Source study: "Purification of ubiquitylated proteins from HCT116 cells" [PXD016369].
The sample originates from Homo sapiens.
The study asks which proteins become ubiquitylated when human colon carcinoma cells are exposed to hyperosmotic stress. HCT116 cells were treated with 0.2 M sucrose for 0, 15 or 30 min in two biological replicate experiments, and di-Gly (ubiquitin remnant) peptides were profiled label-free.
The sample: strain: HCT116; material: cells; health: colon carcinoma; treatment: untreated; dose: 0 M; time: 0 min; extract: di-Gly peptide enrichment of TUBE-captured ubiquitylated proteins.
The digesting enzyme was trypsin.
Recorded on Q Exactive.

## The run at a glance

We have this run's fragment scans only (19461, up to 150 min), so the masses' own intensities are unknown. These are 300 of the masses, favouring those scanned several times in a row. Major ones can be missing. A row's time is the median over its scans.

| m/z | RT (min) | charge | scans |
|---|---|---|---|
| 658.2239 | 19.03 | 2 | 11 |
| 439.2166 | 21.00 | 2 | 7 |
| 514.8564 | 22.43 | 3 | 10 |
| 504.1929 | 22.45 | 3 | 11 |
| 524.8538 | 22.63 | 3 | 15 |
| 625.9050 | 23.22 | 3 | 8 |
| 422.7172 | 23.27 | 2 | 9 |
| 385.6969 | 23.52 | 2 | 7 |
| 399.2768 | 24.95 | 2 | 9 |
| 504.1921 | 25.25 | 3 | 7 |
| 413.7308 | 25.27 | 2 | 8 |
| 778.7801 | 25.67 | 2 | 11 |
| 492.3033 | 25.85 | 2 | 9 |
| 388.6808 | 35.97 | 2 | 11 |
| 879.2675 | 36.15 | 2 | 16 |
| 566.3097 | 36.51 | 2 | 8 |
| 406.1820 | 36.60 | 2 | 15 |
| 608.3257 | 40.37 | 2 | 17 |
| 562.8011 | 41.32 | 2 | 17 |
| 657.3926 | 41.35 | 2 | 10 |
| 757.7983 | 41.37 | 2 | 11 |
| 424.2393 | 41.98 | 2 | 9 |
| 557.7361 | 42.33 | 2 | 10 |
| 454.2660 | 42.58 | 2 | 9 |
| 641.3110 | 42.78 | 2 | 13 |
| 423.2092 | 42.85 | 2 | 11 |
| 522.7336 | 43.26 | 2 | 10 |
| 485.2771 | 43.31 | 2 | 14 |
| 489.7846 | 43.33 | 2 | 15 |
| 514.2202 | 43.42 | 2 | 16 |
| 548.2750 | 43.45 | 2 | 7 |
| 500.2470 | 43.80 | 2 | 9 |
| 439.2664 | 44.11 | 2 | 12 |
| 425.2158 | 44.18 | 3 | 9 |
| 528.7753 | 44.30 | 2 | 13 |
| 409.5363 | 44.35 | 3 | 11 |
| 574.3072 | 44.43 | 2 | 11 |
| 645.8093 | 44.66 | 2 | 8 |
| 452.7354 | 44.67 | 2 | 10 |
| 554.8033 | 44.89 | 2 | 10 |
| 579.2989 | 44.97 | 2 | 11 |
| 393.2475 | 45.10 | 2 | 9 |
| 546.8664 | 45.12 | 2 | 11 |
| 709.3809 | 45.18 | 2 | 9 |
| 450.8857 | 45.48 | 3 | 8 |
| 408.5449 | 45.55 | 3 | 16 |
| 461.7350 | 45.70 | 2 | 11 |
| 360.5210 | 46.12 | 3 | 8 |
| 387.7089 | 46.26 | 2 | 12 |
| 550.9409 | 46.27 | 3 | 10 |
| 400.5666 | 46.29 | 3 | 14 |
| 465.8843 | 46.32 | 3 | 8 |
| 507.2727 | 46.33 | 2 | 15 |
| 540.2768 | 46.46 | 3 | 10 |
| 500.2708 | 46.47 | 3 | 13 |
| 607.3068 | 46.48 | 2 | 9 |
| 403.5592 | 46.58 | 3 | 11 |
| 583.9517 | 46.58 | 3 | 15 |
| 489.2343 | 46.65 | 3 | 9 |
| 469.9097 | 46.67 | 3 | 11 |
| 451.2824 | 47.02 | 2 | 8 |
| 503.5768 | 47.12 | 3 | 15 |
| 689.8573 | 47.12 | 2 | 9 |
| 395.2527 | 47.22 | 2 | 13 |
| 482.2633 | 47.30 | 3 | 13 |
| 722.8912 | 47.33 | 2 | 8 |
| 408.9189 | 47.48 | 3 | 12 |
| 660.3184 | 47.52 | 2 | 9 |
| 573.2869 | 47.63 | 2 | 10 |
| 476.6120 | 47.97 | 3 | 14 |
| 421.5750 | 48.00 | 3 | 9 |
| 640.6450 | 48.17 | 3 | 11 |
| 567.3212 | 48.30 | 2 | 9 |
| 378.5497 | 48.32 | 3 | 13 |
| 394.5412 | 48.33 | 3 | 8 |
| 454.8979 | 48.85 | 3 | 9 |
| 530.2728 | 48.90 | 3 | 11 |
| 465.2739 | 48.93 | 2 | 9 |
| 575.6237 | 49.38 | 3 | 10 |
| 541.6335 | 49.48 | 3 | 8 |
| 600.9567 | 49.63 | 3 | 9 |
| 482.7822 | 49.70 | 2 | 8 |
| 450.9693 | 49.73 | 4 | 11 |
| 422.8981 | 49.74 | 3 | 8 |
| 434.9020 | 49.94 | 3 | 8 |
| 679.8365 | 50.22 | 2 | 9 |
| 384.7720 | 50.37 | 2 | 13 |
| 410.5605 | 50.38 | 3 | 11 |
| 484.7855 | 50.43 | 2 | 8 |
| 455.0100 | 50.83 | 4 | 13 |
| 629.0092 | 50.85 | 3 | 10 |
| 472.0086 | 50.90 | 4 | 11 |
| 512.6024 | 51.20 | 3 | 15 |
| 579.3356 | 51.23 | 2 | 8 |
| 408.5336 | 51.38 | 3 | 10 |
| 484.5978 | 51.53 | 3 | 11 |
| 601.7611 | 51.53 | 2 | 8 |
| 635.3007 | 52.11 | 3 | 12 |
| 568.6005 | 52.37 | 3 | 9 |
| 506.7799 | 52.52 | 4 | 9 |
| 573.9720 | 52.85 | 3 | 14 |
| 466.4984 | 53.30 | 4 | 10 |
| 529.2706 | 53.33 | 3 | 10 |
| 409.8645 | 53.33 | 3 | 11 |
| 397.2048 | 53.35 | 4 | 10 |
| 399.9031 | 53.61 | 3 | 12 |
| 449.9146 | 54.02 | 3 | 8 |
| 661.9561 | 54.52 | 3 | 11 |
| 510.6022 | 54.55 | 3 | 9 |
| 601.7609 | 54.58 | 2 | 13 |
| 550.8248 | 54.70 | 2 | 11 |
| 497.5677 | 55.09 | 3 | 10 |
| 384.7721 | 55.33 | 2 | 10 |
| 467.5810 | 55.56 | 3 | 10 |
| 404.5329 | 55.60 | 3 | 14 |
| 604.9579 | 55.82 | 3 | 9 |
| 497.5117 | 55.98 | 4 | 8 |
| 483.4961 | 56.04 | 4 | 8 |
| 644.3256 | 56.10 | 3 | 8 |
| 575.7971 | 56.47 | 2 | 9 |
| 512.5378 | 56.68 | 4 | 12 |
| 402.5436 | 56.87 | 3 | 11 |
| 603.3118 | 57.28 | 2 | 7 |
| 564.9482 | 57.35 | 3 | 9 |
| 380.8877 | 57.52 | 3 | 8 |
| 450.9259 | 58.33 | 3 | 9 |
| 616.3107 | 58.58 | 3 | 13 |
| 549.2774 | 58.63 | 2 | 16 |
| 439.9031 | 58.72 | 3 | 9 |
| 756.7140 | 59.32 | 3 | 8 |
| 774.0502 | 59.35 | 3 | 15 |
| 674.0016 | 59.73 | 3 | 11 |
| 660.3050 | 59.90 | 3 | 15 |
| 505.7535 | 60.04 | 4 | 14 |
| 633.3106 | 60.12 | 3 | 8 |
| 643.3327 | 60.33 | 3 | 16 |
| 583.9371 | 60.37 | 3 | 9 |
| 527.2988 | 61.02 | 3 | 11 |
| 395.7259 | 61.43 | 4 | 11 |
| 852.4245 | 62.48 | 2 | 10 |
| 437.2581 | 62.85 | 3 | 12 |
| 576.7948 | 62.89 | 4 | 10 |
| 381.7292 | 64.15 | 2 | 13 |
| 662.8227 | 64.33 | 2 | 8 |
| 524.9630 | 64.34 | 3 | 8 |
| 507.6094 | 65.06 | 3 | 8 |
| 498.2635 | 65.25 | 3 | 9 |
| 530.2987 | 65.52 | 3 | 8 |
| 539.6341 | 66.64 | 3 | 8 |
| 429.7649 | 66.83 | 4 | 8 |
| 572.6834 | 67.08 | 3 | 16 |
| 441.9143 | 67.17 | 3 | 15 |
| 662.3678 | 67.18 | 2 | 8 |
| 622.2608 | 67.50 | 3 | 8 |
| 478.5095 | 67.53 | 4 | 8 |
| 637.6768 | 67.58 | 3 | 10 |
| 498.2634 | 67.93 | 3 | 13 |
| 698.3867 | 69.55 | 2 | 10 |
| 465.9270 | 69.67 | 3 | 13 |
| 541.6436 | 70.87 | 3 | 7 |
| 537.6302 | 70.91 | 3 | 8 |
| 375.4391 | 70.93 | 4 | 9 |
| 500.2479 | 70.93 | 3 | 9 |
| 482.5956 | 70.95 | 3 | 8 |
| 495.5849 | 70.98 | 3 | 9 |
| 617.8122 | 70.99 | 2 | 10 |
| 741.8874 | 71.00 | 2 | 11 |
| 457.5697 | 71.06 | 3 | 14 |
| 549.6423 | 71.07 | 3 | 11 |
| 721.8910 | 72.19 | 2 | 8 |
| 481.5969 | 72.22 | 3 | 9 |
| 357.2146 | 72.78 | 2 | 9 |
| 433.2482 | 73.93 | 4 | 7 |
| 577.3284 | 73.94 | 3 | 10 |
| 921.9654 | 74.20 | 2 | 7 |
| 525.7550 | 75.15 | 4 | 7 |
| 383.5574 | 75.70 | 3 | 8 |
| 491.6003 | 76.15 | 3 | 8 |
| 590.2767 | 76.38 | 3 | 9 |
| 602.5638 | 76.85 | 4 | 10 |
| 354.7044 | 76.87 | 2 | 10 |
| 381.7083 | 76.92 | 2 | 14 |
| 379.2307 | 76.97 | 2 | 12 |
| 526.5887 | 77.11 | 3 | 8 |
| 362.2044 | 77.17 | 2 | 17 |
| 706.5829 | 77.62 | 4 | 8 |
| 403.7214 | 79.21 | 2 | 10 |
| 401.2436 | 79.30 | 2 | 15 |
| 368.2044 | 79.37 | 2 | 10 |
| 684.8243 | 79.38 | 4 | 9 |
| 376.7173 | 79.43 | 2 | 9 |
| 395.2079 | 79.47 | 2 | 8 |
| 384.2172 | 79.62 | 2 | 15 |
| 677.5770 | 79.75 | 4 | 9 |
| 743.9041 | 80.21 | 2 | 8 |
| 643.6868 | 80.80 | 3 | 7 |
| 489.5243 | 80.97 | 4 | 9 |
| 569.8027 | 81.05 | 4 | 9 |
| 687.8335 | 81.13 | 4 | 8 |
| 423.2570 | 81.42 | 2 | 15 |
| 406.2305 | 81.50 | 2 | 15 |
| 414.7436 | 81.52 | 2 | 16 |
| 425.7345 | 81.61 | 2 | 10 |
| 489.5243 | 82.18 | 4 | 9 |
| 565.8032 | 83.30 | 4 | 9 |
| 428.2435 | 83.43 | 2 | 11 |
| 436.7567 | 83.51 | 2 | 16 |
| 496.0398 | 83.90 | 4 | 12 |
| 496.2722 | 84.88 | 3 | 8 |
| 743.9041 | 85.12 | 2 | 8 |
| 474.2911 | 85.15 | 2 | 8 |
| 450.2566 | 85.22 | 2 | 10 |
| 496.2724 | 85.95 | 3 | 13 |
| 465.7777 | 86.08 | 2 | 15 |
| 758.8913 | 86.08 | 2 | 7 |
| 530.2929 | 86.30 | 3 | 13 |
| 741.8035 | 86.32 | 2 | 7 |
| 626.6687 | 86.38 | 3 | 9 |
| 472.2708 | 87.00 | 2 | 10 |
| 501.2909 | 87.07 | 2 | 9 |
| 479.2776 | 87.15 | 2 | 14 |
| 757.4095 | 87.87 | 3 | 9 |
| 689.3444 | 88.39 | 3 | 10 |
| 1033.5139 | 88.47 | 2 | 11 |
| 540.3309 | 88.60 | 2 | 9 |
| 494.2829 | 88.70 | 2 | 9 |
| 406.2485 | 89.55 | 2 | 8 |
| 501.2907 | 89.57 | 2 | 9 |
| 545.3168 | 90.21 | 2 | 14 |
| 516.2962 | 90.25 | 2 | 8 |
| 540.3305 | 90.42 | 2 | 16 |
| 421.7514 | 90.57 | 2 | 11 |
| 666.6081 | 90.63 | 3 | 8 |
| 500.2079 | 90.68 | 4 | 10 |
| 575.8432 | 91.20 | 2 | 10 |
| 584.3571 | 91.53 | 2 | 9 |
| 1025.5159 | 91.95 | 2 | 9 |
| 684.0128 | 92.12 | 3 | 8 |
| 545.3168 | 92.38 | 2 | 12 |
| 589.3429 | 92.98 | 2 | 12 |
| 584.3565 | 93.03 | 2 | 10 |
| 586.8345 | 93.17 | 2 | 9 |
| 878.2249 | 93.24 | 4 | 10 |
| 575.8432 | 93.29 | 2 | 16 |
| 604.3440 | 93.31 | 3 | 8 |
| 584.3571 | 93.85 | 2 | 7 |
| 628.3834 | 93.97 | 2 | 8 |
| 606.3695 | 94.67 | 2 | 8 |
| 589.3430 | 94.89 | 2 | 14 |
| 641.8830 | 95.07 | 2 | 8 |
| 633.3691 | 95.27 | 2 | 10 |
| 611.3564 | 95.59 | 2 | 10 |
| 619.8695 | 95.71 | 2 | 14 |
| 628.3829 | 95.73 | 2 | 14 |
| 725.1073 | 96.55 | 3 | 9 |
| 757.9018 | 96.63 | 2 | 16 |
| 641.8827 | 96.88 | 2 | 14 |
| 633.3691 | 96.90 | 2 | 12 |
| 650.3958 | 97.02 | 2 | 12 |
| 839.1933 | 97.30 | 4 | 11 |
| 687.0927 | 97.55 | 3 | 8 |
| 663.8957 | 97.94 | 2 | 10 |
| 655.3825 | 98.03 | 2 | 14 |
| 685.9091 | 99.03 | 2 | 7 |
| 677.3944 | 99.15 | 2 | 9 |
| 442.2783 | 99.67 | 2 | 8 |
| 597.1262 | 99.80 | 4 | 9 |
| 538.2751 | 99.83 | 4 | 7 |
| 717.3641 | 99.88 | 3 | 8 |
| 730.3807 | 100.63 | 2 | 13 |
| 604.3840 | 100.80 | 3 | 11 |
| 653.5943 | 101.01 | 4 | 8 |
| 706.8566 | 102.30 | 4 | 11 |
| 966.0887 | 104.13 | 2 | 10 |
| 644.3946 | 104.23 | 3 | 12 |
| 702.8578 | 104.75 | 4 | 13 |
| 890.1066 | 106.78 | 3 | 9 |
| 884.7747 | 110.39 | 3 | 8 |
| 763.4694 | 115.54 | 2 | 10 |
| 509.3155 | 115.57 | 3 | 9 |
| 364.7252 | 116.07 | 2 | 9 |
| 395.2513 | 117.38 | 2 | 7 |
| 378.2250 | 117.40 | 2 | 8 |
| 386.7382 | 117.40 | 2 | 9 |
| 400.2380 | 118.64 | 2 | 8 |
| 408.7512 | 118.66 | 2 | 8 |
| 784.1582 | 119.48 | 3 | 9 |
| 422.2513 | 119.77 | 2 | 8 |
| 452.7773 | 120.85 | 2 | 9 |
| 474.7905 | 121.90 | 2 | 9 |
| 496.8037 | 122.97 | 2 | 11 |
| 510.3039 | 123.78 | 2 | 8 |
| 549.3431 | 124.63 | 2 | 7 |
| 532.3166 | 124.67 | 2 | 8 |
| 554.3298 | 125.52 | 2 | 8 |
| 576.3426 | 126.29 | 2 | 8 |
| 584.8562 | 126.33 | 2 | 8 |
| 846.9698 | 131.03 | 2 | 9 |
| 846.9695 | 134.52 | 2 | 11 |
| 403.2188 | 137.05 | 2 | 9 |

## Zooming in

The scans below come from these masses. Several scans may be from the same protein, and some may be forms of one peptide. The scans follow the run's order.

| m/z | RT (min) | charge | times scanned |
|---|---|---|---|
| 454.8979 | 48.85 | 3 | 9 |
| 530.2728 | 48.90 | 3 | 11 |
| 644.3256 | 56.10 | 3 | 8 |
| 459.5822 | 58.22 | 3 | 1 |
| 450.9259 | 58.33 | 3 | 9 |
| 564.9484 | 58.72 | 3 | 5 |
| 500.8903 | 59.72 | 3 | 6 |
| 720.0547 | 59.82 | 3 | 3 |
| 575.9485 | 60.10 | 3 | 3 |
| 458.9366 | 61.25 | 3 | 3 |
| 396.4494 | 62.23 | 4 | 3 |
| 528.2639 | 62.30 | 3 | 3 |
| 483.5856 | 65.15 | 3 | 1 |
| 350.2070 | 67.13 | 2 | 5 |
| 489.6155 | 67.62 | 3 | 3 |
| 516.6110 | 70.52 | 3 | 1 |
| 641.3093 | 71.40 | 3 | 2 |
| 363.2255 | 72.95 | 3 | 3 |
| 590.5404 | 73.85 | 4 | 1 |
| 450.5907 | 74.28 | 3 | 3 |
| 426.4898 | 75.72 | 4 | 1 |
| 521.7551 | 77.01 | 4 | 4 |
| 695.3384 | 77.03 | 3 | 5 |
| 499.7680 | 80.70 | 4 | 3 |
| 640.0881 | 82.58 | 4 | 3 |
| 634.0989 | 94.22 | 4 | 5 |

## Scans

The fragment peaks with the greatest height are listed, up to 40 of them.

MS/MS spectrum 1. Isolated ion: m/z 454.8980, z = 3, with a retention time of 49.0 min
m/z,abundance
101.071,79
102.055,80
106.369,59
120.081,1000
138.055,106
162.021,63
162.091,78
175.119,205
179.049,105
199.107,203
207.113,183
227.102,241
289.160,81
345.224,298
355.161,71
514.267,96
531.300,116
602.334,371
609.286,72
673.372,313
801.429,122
Putative peptide: FSTPEQAAK(gg)NR (0.99)
Protein: Heterogeneous nuclear ribonucleoprotein L (HNRNPL, P14866)
Labelled peaks: 120.081: imm. F | 602.334: y4 | 673.372: y5 | 227.102: int(PE) | 175.119: y1 | 199.107: int(TP) | 207.113: a2 | 801.429: y6 | 531.300: y3 | 514.267: y8²⁺ | 289.160: y2 | 102.055: imm. E | 101.071: imm. Q | 355.161: int(PEQ)

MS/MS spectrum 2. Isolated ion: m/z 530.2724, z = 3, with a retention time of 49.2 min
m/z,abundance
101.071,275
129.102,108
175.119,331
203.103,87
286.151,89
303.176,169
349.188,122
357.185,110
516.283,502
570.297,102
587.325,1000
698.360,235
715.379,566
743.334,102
Putative peptide: NK(gg)STESLQANVQR (0.99)
Protein: Large ribosomal subunit protein eL13 (RPL13, P26373)
Labelled peaks: 587.325: y5 | 715.379: y6 | 516.283: y4 | 175.119: y1 | 101.071: imm. Q | 698.360: y6-NH3 | 303.176: y2 | 357.185: b2 | 570.297: y5-NH3 | 743.334: b6-H2O | 286.151: y2-NH3

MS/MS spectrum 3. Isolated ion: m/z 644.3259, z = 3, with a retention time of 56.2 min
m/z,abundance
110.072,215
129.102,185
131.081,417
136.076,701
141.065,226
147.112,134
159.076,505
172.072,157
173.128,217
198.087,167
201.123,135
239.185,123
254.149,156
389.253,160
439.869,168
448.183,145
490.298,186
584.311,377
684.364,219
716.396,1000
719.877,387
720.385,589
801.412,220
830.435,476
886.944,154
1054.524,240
Putative peptide: ASGNYATVISHNPETK(gg)K (0.99)
Protein: Large ribosomal subunit protein uL2 (RPL8, P62917)
Labelled peaks: 716.396: y5 | 136.076: imm. Y | 720.385: y12²⁺ 13C | 159.076: b2 | 830.435: y6 | 131.081: a2 | 719.877: y12²⁺ | 584.311: y9²⁺ | 1054.524: y8 | 141.065: b2-H2O | 801.412: y13²⁺ | 684.364: y11²⁺ | 173.128: int(TV-CO) | 110.072: imm. H | 490.298: y3 | 129.102: y1-H2O | 198.087: b3-H2O | 389.253: y2 | 172.072: int(GN) | 886.944: y15²⁺ | 201.123: int(TV) | 147.112: y1

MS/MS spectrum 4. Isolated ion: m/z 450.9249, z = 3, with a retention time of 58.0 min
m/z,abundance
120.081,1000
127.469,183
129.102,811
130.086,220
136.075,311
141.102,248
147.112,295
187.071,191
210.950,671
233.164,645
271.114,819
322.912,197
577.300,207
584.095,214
Putative peptide: KKM(ox)TRITPTMK (0.55); else KKMTRITPTM(ox)K (0.15); else anything else (0.30)
Same sequence; the site is what is uncertain.
Protein: Protein phosphatase 1 regulatory subunit 1A (PPP1R1A, Q13522), if the peptide is right
Labelled peaks, taking the likeliest candidate: 129.102: b2²⁺ | 147.112: y1 | 130.086: y1-NH3 | 577.300: y5

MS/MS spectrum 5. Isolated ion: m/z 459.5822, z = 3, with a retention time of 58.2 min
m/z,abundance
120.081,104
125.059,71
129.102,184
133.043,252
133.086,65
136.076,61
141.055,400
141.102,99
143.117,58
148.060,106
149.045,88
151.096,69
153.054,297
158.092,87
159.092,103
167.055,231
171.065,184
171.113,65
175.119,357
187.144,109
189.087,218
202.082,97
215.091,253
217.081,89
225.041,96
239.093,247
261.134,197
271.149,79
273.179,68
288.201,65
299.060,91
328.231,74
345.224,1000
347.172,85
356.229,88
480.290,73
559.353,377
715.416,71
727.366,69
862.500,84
Putative peptide: K(gg)ITSNC(cam)TIGLR (0.99)
Protein: Ubiquitin carboxyl-terminal hydrolase 22 (USP22, Q9UPT9)
Labelled peaks: 345.224: y3 | 559.353: y5 | 175.119: y1 | 133.043: imm. C(cam) | 356.229: b2 | 158.092: y1-NH3 | 328.231: a2 | 288.201: y2

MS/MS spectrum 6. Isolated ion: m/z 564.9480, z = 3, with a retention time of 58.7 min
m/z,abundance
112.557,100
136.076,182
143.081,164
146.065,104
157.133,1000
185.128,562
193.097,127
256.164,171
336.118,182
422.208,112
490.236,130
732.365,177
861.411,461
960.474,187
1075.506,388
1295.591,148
Putative peptide: ALAAAGYDVEK(gg)NNSR (0.99)
Protein: Histone H1.2 (H1-2, P16403) (or a close relative)
Labelled peaks: 157.133: a2 | 185.128: b2 | 861.411: y6 | 1075.506: y8 | 960.474: y7 | 336.118: int(GYD) | 136.076: imm. Y | 732.365: y5 | 256.164: b3 | 143.081: int(AA) | 1295.591: y10 | 490.236: y4 | 422.208: y6-H2O²⁺

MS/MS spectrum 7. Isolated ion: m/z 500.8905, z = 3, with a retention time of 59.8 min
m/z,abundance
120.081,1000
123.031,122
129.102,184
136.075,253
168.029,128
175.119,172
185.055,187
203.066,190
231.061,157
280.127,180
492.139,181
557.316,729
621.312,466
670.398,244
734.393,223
Putative peptide: DDNM(ox)FQIGK(gg)M(ox)R (0.99)
Protein: Activated RNA polymerase II transcriptional coactivator p15 (SUB1, P53999)
Labelled peaks: 120.081: imm. F | 557.316: y4-CH4SO | 621.312: y4 | 670.398: y5-CH4SO | 734.393: y5 | 203.066: a2 | 492.139: b4 | 175.119: y1 | 231.061: b2

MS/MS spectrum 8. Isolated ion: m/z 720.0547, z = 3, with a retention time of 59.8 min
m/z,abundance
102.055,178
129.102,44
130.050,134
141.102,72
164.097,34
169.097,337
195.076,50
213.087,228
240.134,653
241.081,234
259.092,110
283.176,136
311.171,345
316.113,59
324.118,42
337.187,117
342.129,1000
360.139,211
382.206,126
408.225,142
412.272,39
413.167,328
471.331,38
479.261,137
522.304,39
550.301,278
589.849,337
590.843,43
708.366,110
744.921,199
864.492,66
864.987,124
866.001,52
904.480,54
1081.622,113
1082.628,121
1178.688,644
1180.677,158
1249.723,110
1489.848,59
Putative peptide: (ac)-SETAPAAPAAAPPAEKAPVK(gg)K (0.45); else (ac)-SETAPAAPAAAPPAEK(gg)APVKK (0.40)
Same sequence; the site is what is uncertain.
Protein: Histone H1.2 (H1-2, P16403)
Labelled peaks, taking the likeliest candidate: 342.129: b3-H2O | 240.134: int(APA) | 1178.688: y10 | 311.171: int(APAA) | 169.097: int(AP) | 589.849: y10²⁺ | 413.167: b4-H2O | 241.081: b2-H2O | 360.139: b3 | 744.921: y14²⁺ | 102.055: a1 | 408.225: int(PAAPA) | 479.261: int(PAAPAA) | 130.050: b1 | 864.987: y17²⁺ 13C | 1082.628: y9 13C | 337.187: int(PAAP) | 1081.622: y9 | 259.092: b2 | 1249.723: y11 | 141.102: int(AP-CO) | 864.492: y17²⁺ | 129.102: y1-H2O

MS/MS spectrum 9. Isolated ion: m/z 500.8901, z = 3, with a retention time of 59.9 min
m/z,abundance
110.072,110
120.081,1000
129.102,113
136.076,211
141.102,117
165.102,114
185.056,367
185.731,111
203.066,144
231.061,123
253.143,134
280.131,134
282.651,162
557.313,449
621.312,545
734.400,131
The same precursor as scan 7 and at about the same time. The peaks in common include scan 7's b2, y4 and y5.
Putative peptide: DDNM(ox)FQIGK(gg)M(ox)R (0.90)
Protein: Activated RNA polymerase II transcriptional coactivator p15 (SUB1, P53999)
Labelled peaks: 120.081: imm. F | 621.312: y4 | 557.313: y4-CH4SO | 282.651: y3²⁺ | 203.066: a2 | 734.400: y5 | 231.061: b2

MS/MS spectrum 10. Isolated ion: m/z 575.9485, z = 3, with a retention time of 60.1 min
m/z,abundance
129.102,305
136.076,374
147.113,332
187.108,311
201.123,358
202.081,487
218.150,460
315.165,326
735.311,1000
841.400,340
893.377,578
Putative peptide: LSNLYK(gg)SAADDSEAK (0.90)
Protein: Nucleoprotein TPR (TPR, P12270)
Labelled peaks: 735.311: y7 | 893.377: y9 | 202.081: int(SN) | 218.150: y2 | 136.076: imm. Y | 201.123: b2 | 147.113: y1 | 315.165: b3 | 129.102: y1-H2O

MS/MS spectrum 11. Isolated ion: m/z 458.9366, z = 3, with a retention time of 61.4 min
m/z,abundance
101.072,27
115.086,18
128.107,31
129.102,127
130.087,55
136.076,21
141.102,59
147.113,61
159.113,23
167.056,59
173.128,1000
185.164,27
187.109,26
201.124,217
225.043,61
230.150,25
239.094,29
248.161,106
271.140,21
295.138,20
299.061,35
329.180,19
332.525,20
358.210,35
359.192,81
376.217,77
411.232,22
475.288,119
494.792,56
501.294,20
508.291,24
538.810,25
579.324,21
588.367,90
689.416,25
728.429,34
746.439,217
Putative peptide: SLVSK(gg)GTLVQTK (0.99)
Protein: Histone H1.2 (H1-2, P16403) (or a close relative)
Labelled peaks: 173.128: a2 | 746.439: y7 | 201.124: b2 | 129.102: y1-H2O | 475.288: y4 | 248.161: y2 | 588.367: y5 | 359.192: y3-NH3 | 376.217: y3 | 147.113: y1 | 494.792: y8²⁺ | 130.087: y1-NH3 | 358.210: y3-H2O | 728.429: y7-H2O | 101.072: imm. Q | 187.109: int(VS) | 230.150: y2-H2O | 689.416: y6 | 159.113: int(VS-CO) | 579.324: y10-NH3²⁺ | 329.180: int(VQT)

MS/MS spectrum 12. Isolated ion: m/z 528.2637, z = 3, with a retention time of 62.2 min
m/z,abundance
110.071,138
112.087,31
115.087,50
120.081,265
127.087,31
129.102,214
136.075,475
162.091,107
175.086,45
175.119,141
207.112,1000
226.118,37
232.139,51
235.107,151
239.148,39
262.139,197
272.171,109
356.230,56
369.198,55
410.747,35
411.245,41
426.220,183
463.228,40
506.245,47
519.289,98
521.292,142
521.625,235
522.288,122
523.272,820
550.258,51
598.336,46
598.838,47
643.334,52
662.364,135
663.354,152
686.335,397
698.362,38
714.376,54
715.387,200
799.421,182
Putative peptide: SFSGYK(gg)IYPGHGR (0.99)
Protein: Large ribosomal subunit protein eL24 (RPL24, P83731)
Labelled peaks: 207.112: a2 | 523.272: y5 | 136.075: imm. Y | 686.335: y6 | 120.081: imm. F | 262.139: y5²⁺ | 426.220: y4 | 799.421: y7 | 235.107: b2 | 175.119: y1 | 110.071: imm. H | 519.289: int(YK(gg)I) | 356.230: int(K(gg)I) | 369.198: y3 | 232.139: y2 | 550.258: int(SGYK(gg)) | 506.245: y5-NH3 | 463.228: int(GYK(gg)) | 112.087: imm. R-NH3

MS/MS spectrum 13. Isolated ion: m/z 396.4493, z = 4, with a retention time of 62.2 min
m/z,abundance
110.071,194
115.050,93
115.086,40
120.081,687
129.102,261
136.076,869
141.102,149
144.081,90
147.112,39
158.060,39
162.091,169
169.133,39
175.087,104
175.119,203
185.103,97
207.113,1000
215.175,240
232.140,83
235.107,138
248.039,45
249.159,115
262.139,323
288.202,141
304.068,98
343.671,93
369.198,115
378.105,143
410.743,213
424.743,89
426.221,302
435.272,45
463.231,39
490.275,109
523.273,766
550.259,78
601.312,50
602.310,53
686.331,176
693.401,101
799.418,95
The same neutral mass as scan 12, in a different charge state and at about the same time. The peaks in common include scan 12's y1, y2, y3, y4, y5, y5²⁺, y6 and y7.
Putative peptide: SFSGYK(gg)IYPGHGR (0.99)
Protein: Large ribosomal subunit protein eL24 (RPL24, P83731)
Labelled peaks: 207.113: a2 | 136.076: imm. Y | 523.273: y5 | 120.081: imm. F | 262.139: y5²⁺ | 426.221: y4 | 175.119: y1 | 110.071: imm. H | 686.331: y6 | 235.107: b2 | 369.198: y3 | 185.103: y3²⁺ | 799.418: y7 | 343.671: y6²⁺ | 232.140: y2 | 550.259: int(SGYK(gg)) | 463.231: int(GYK(gg))

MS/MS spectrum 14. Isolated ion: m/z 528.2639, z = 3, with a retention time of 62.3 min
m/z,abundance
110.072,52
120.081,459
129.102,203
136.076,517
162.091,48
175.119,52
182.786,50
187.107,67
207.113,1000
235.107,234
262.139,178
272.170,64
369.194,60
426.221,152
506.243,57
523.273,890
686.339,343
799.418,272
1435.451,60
The same precursor as scan 12 and at about the same time. Shared peaks include that scan's b2, y1, y3, y4, y5, y5²⁺, y6 and y7.
Putative peptide: SFSGYK(gg)IYPGHGR (0.99)
Protein: Large ribosomal subunit protein eL24 (RPL24, P83731)
Labelled peaks: 207.113: a2 | 523.273: y5 | 136.076: imm. Y | 120.081: imm. F | 686.339: y6 | 799.418: y7 | 235.107: b2 | 262.139: y5²⁺ | 426.221: y4 | 369.194: y3 | 506.243: y5-NH3 | 110.072: imm. H | 175.119: y1

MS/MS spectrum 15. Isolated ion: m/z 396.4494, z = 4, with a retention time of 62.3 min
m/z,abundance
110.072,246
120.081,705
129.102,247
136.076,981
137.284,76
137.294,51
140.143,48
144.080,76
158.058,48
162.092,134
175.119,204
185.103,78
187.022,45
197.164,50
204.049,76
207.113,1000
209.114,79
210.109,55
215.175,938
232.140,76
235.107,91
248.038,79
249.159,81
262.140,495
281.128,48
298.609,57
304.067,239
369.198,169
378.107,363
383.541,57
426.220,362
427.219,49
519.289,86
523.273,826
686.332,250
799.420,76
Same precursor as scan 13 and at about the same time. The peaks in common include that scan's y2, y3, y3²⁺, y4, y5, y5²⁺, y6 and y7.
Putative peptide: SFSGYK(gg)IYPGHGR (0.99)
Protein: Large ribosomal subunit protein eL24 (RPL24, P83731)
Labelled peaks: 207.113: a2 | 136.076: imm. Y | 523.273: y5 | 120.081: imm. F | 262.140: y5²⁺ | 426.220: y4 | 686.332: y6 | 110.072: imm. H | 175.119: y1 | 369.198: y3 | 235.107: b2 | 519.289: int(YK(gg)I) | 185.103: y3²⁺ | 232.140: y2 | 799.420: y7

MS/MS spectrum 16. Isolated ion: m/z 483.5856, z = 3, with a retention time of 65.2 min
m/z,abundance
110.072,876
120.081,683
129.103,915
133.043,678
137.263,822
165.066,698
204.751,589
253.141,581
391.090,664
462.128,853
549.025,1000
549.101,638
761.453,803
Putative peptide: C(cam)DDAIITK(gg)ASIK (0.80); else C(cam)DDAIITKASIK(gg) (0.10)
Same sequence; the site is what is uncertain.
Protein: Ubiquitin carboxyl-terminal hydrolase 22 (USP22, Q9UPT9)
Labelled peaks, taking the likeliest candidate: 129.103: y1-H2O | 462.128: b4 | 761.453: y6 | 133.043: a1 | 391.090: b3

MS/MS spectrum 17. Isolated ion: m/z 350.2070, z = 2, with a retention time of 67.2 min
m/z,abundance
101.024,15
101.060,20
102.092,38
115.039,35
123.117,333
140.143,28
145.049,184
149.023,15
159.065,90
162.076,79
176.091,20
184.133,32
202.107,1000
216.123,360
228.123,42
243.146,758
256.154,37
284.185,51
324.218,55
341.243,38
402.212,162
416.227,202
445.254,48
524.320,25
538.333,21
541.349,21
Putative peptide: none found

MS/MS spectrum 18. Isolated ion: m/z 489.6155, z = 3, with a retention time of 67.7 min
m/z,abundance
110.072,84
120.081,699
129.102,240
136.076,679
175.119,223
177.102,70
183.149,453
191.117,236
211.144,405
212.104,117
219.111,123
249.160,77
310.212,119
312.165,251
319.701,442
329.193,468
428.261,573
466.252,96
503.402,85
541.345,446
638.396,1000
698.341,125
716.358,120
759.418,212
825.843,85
Putative peptide: TK(gg)AEATIPLVPGR (0.99)
Protein: NEDD4 family-interacting protein 1 (NDFIP1, Q9BT67)
Labelled peaks: 638.396: y6 | 428.261: y4 | 329.193: y3 | 183.149: int(IP-CO) | 541.345: y5 | 319.701: y6²⁺ | 211.144: int(IP) | 312.165: y3-NH3 | 175.119: y1 | 698.341: b6-H2O | 716.358: b6 | 310.212: int(PLV)

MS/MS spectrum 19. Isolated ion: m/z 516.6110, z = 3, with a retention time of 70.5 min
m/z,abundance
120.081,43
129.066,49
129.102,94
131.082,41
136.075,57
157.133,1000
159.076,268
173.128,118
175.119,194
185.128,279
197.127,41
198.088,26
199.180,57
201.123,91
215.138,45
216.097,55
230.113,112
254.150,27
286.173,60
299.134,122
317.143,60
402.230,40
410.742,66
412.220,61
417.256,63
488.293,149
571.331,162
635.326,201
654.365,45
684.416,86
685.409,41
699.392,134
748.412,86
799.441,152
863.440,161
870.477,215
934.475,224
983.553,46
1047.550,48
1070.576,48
Putative peptide: AITGASLADIM(ox)AK(gg)R (0.99)
Protein: Large ribosomal subunit protein eL24 (RPL24, P83731)
Labelled peaks: 157.133: a2 | 185.128: b2 | 159.076: int(TG) | 934.475: y7 | 870.477: y7-CH4SO | 635.326: y4 | 175.119: y1 | 571.331: y4-CH4SO | 863.440: y6 | 799.441: y6-CH4SO | 488.293: y3 | 173.128: int(SL-CO) | 230.113: int(TGA) | 201.123: int(SL) | 684.416: y5-CH4SO | 748.412: y5 | 417.256: y2 | 317.143: int(TGAS) | 286.173: b3 | 216.097: int(GAS) | 129.066: int(GA) | 1047.550: y8 | 215.138: int(IT) | 131.082: int(TG-CO) | 197.127: int(IT-H2O) | 198.088: int(GAS-H2O)

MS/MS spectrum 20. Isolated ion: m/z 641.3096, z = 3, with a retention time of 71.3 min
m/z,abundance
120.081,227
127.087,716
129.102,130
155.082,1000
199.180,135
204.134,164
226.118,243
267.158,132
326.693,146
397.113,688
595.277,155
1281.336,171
Putative peptide: GPAPGSK(gg)PVQFM(ox)DFEGK (0.90)
Protein: Sodium-coupled neutral amino acid transporter 5 (SLC38A5, Q8WUX1)
Labelled peaks: 155.082: b2 | 127.087: a2 | 226.118: b3 | 120.081: imm. F | 204.134: y2 | 595.277: y5 | 129.102: y1-H2O

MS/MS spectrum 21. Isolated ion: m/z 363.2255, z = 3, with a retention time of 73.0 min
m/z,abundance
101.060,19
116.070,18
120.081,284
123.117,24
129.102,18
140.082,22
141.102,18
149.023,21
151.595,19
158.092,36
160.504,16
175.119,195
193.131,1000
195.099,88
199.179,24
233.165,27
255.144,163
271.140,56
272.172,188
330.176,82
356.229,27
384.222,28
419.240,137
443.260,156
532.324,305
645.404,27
Putative peptide: SK(gg)LILFPR (0.99)
Protein: Large ribosomal subunit protein eL13 (RPL13, P26373)
Labelled peaks: 532.324: y4 | 120.081: imm. F | 175.119: y1 | 272.172: y2 | 255.144: y2-NH3 | 443.260: b3 | 419.240: y3 | 330.176: b2 | 158.092: y1-NH3 | 645.404: y5 | 356.229: int(K(gg)L)

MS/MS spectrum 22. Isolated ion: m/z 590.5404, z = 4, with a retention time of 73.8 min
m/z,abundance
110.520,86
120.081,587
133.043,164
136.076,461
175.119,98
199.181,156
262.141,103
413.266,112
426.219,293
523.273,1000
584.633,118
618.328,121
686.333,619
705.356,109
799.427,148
Relative to scan 14, this peptide measures about 776.36 Da heavier. Shared peaks include scan 14's y1, y4, y5, y5²⁺, y6 and y7.
Putative peptide: M(ox)KVELC(cam)SFSGYK(gg)IYPGHGR (0.65); else M(ox)K(gg)VELC(cam)SFSGYKIYPGHGR (0.25)
Same sequence; the site is what is uncertain.
Protein: Large ribosomal subunit protein eL24 (RPL24, P83731)
Labelled peaks, taking the likeliest candidate: 523.273: y5 | 686.333: y6 | 120.081: imm. F | 136.076: imm. Y | 426.219: y4 | 133.043: imm. C(cam) | 799.427: y7 | 262.141: y5²⁺ | 175.119: y1

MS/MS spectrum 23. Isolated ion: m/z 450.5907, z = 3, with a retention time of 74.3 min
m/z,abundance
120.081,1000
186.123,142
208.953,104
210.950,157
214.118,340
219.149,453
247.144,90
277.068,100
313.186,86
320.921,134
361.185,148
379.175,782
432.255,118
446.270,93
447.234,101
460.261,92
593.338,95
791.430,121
Putative peptide: FVNVVPTFGK(gg)K (0.95)
Protein: Ubiquitin-like FUBI-ribosomal protein eS30 fusion protein (FAU, P62861)
Labelled peaks: 120.081: imm. F | 219.149: a2 | 214.118: int(VN) | 361.185: b3 | 186.123: int(VN-CO) | 791.430: y6 | 432.255: a4 | 447.234: int(FGK(gg)) | 593.338: y4 | 446.270: y3 | 460.261: b4 | 247.144: b2 | 313.186: int(VNV)

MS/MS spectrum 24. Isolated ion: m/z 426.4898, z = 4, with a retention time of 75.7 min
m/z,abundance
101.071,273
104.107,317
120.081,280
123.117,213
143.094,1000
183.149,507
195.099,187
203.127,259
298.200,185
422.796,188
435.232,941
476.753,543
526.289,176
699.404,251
Putative peptide: GAPLAK(gg)VVFRDPYR (0.60); else anything else (0.40)
Protein: Large ribosomal subunit protein uL2 (RPL8, P62917), if the peptide is right
Labelled peaks: 435.232: y3 | 476.753: y7²⁺ | 120.081: imm. F | 101.071: a2 | 526.289: y8²⁺

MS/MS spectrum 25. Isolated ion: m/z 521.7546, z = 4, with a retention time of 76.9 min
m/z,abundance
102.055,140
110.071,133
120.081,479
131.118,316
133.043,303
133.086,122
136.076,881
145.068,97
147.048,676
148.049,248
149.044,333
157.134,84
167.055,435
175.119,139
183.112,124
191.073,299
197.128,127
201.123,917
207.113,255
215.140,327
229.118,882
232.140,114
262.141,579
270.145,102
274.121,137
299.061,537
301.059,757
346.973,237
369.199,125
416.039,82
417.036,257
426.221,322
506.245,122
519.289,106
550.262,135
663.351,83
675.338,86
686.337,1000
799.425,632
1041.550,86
Relative to scan 14, the neutral mass is about 501.22 Da heavier. Recurring here: scan 14's y1, y3, y4, y5²⁺, y6 and y7.
Putative peptide: VELC(cam)SFSGYK(gg)IYPGHGR (0.99)
Protein: Large ribosomal subunit protein eL24 (RPL24, P83731)
Labelled peaks: 686.337: y6 | 201.123: a2 | 229.118: b2 | 136.076: imm. Y | 799.425: y7 | 262.141: y5²⁺ | 120.081: imm. F | 426.221: y4 | 133.043: imm. C(cam) | 102.055: imm. E | 175.119: y1 | 274.121: int(LC(cam)) | 550.262: int(SGYK(gg)) | 110.071: imm. H | 369.199: y3 | 506.245: y5-NH3 | 232.140: y2 | 519.289: int(YK(gg)I) | 1041.550: y8

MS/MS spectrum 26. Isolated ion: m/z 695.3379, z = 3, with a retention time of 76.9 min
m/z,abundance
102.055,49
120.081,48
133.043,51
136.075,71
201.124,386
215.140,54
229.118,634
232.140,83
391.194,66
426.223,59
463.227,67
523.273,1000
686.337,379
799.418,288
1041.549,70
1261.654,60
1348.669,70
The same neutral mass as scan 25, at another charge and at about the same time. The peaks in common include that scan's b2, y2, y4, y6, y7 and y8.
Putative peptide: VELC(cam)SFSGYK(gg)IYPGHGR (0.99)
Protein: Large ribosomal subunit protein eL24 (RPL24, P83731)
Labelled peaks: 523.273: y5 | 229.118: b2 | 201.124: a2 | 686.337: y6 | 799.418: y7 | 232.140: y2 | 136.075: imm. Y | 1348.669: y11 | 1041.549: y8 | 463.227: int(GYK(gg)) | 1261.654: y10 | 426.223: y4 | 133.043: imm. C(cam) | 102.055: imm. E | 120.081: imm. F

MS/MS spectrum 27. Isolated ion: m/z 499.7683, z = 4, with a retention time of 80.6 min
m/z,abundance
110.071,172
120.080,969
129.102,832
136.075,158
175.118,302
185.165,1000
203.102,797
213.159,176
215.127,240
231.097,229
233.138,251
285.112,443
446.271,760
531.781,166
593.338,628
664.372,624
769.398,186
Putative peptide: VITEEEKNFK(gg)AFASLR (0.60); else VITEEEK(gg)NFKAFASLR (0.30)
Same sequence; the site is what is uncertain.
Protein: Large ribosomal subunit protein eL13 (RPL13, P26373)
Labelled peaks, taking the likeliest candidate: 185.165: a2 | 120.080: imm. F | 203.102: int(TE-CO) | 446.271: y4 | 593.338: y5 | 664.372: y6 | 175.118: y1 | 215.127: y4-NH3²⁺ | 231.097: int(TE) | 213.159: b2

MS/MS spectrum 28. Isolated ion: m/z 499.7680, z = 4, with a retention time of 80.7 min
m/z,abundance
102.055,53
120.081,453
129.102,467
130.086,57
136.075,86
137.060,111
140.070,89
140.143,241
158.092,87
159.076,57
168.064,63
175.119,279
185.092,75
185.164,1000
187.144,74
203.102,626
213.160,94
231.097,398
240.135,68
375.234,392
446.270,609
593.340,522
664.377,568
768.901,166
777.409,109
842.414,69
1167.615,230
Putative peptide: VITEEEKNFK(gg)AFASLR (0.80); else VITEEEK(gg)NFKAFASLR (0.15)
Same sequence; the site is what is uncertain.
Protein: Large ribosomal subunit protein eL13 (RPL13, P26373)
Labelled peaks, taking the likeliest candidate: 185.164: a2 | 203.102: int(TE-CO) | 446.270: y4 | 664.377: y6 | 593.340: y5 | 120.081: imm. F | 231.097: int(TE) | 375.234: y3 | 175.119: y1 | 1167.615: y9 | 768.901: y12-NH3²⁺ | 777.409: y12²⁺ | 213.160: b2 | 158.092: y1-NH3 | 159.076: int(AS) | 102.055: imm. E

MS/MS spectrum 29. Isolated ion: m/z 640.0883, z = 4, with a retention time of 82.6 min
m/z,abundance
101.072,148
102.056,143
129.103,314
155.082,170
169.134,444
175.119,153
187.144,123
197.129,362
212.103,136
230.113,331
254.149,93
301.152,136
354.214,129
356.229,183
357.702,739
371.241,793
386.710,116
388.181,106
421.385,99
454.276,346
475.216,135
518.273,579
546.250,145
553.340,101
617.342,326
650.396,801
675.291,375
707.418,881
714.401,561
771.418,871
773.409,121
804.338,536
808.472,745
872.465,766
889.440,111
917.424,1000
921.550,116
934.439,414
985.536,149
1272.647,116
Putative peptide: KGDSSAEELK(gg)LATQLTGPVM(ox)PVR (0.99)
Protein: Large ribosomal subunit protein eL13 (RPL13, P26373)
Labelled peaks: 917.424: b9 | 707.418: y7-CH4SO | 771.418: y7 | 650.396: y6-CH4SO | 371.241: y3 | 872.465: y8 | 808.472: y8-CH4SO | 357.702: y6²⁺ | 518.273: y4 | 714.401: y6 | 804.338: b8 | 169.134: int(PV-CO) | 675.291: b7 | 197.129: int(PV) | 454.276: y4-CH4SO | 230.113: int(TQ) | 617.342: y5 | 356.229: int(LK(gg)) | 155.082: int(GP) | 175.119: y1 | 985.536: y9 | 101.072: imm. Q | 546.250: b6 | 102.056: imm. E | 212.103: int(TQ-H2O) | 301.152: b3 | 475.216: b5 | 354.214: y3-NH3 | 1272.647: b11 | 921.550: y9-CH4SO | 388.181: b4 | 254.149: int(GPV)

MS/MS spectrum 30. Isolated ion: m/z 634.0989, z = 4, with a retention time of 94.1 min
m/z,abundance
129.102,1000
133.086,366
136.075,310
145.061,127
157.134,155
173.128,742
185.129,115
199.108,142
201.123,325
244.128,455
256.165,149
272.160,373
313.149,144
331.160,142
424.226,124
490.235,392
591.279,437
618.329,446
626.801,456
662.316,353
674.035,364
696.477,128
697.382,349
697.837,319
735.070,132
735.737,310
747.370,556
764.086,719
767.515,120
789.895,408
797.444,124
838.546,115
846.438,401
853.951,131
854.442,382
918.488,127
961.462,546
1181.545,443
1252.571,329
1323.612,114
Putative peptide: SGVSLAALKKALAAAGYDVEKNNSR (0.99)
Protein: Histone H1.2 (H1-2, P16403) (or a close relative)
Labelled peaks: 173.128: int(SL-CO) | 764.086: y22³⁺ | 747.370: y6 | 961.462: y8 | 626.801: y11²⁺ | 244.128: b3 | 618.329: y5 | 1181.545: y10 | 591.279: y10²⁺ | 789.895: y15²⁺ | 846.438: y7 | 490.235: y4 | 272.160: int(SLA) | 662.316: y12²⁺ | 697.382: y20³⁺ | 1252.571: y11 | 201.123: int(SL) | 697.837: y13²⁺ | 136.075: imm. Y | 157.134: int(LA-CO) | 256.165: int(LAA) | 313.149: b4-H2O | 331.160: b4 | 735.070: y21³⁺ | 853.951: y16²⁺ | 145.061: b2 | 185.129: int(LA) | 1323.612: y12

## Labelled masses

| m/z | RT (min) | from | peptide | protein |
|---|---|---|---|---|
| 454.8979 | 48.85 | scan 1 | FSTPEQAAK(gg)NR | HNRNPL |
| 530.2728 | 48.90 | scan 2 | NK(gg)STESLQANVQR | RPL13 |
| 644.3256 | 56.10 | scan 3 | ASGNYATVISHNPETK(gg)K | RPL8 |
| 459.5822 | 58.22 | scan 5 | K(gg)ITSNC(cam)TIGLR | USP22 |
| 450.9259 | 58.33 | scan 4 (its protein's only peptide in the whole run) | KKM(ox)TRITPTMK (uncertain) | PPP1R1A, if the peptide is right (rests on one peptide) |
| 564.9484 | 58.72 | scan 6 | ALAAAGYDVEK(gg)NNSR | H1-2 (or a close relative) |
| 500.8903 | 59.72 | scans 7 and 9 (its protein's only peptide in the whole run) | DDNM(ox)FQIGK(gg)M(ox)R | SUB1 (rests on one peptide) |
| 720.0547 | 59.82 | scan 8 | (ac)-SETAPAAPAAAPPAEKAPVK(gg)K (site uncertain) | H1-2 |
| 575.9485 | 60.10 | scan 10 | LSNLYK(gg)SAADDSEAK | TPR |
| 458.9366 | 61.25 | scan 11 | SLVSK(gg)GTLVQTK | H1-2 (or a close relative) |
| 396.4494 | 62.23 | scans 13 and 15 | SFSGYK(gg)IYPGHGR | RPL24 |
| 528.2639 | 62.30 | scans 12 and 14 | SFSGYK(gg)IYPGHGR | RPL24 |
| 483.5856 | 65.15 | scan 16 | C(cam)DDAIITK(gg)ASIK (site uncertain) | USP22 |
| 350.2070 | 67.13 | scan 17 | unknown | - |
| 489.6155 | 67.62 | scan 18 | TK(gg)AEATIPLVPGR | NDFIP1 |
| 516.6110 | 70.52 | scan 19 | AITGASLADIM(ox)AK(gg)R | RPL24 |
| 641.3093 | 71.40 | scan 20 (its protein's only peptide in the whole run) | GPAPGSK(gg)PVQFM(ox)DFEGK | SLC38A5 (rests on one peptide) |
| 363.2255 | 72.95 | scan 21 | SK(gg)LILFPR | RPL13 |
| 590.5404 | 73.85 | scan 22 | M(ox)KVELC(cam)SFSGYK(gg)IYPGHGR (site uncertain) | RPL24 |
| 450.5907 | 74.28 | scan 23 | FVNVVPTFGK(gg)K | FAU |
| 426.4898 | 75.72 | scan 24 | GAPLAK(gg)VVFRDPYR (uncertain) | RPL8, if the peptide is right |
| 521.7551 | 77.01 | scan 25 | VELC(cam)SFSGYK(gg)IYPGHGR | RPL24 |
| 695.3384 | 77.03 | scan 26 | VELC(cam)SFSGYK(gg)IYPGHGR | RPL24 |
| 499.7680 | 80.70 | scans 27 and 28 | VITEEEKNFK(gg)AFASLR (site uncertain) | RPL13 |
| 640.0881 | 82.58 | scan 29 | KGDSSAEELK(gg)LATQLTGPVM(ox)PVR | RPL13 |
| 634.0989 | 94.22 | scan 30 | SGVSLAALKKALAAAGYDVEKNNSR | H1-2 (or a close relative) |

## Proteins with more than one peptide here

- Scans 2, 21, 27, 28 and 29: 4 peptides of Large ribosomal subunit protein eL13 (RPL13, P26373). These scans cover residues 104-116, 122-129, 136-158 and 168-183 of its 211 residues.
- Scans 5 and 16: 2 peptides of Ubiquitin carboxyl-terminal hydrolase 22 (USP22, Q9UPT9). These scans cover residues 166-176 and 494-505 of its 525 residues.
- Scans 6, 8, 11 and 30: 4 peptides of Histone H1.2 (H1-2, P16403). These scans cover residues 2-22, 55-79 and 86-97 of its 213 residues. 3 of the peptides could also come from a close relative.
- Scans 12, 13, 14, 15, 19, 22, 25 and 26: 4 peptides of Large ribosomal subunit protein eL24 (RPL24, P83731). These scans cover residues 1-19 and 81-94 of its 157 residues.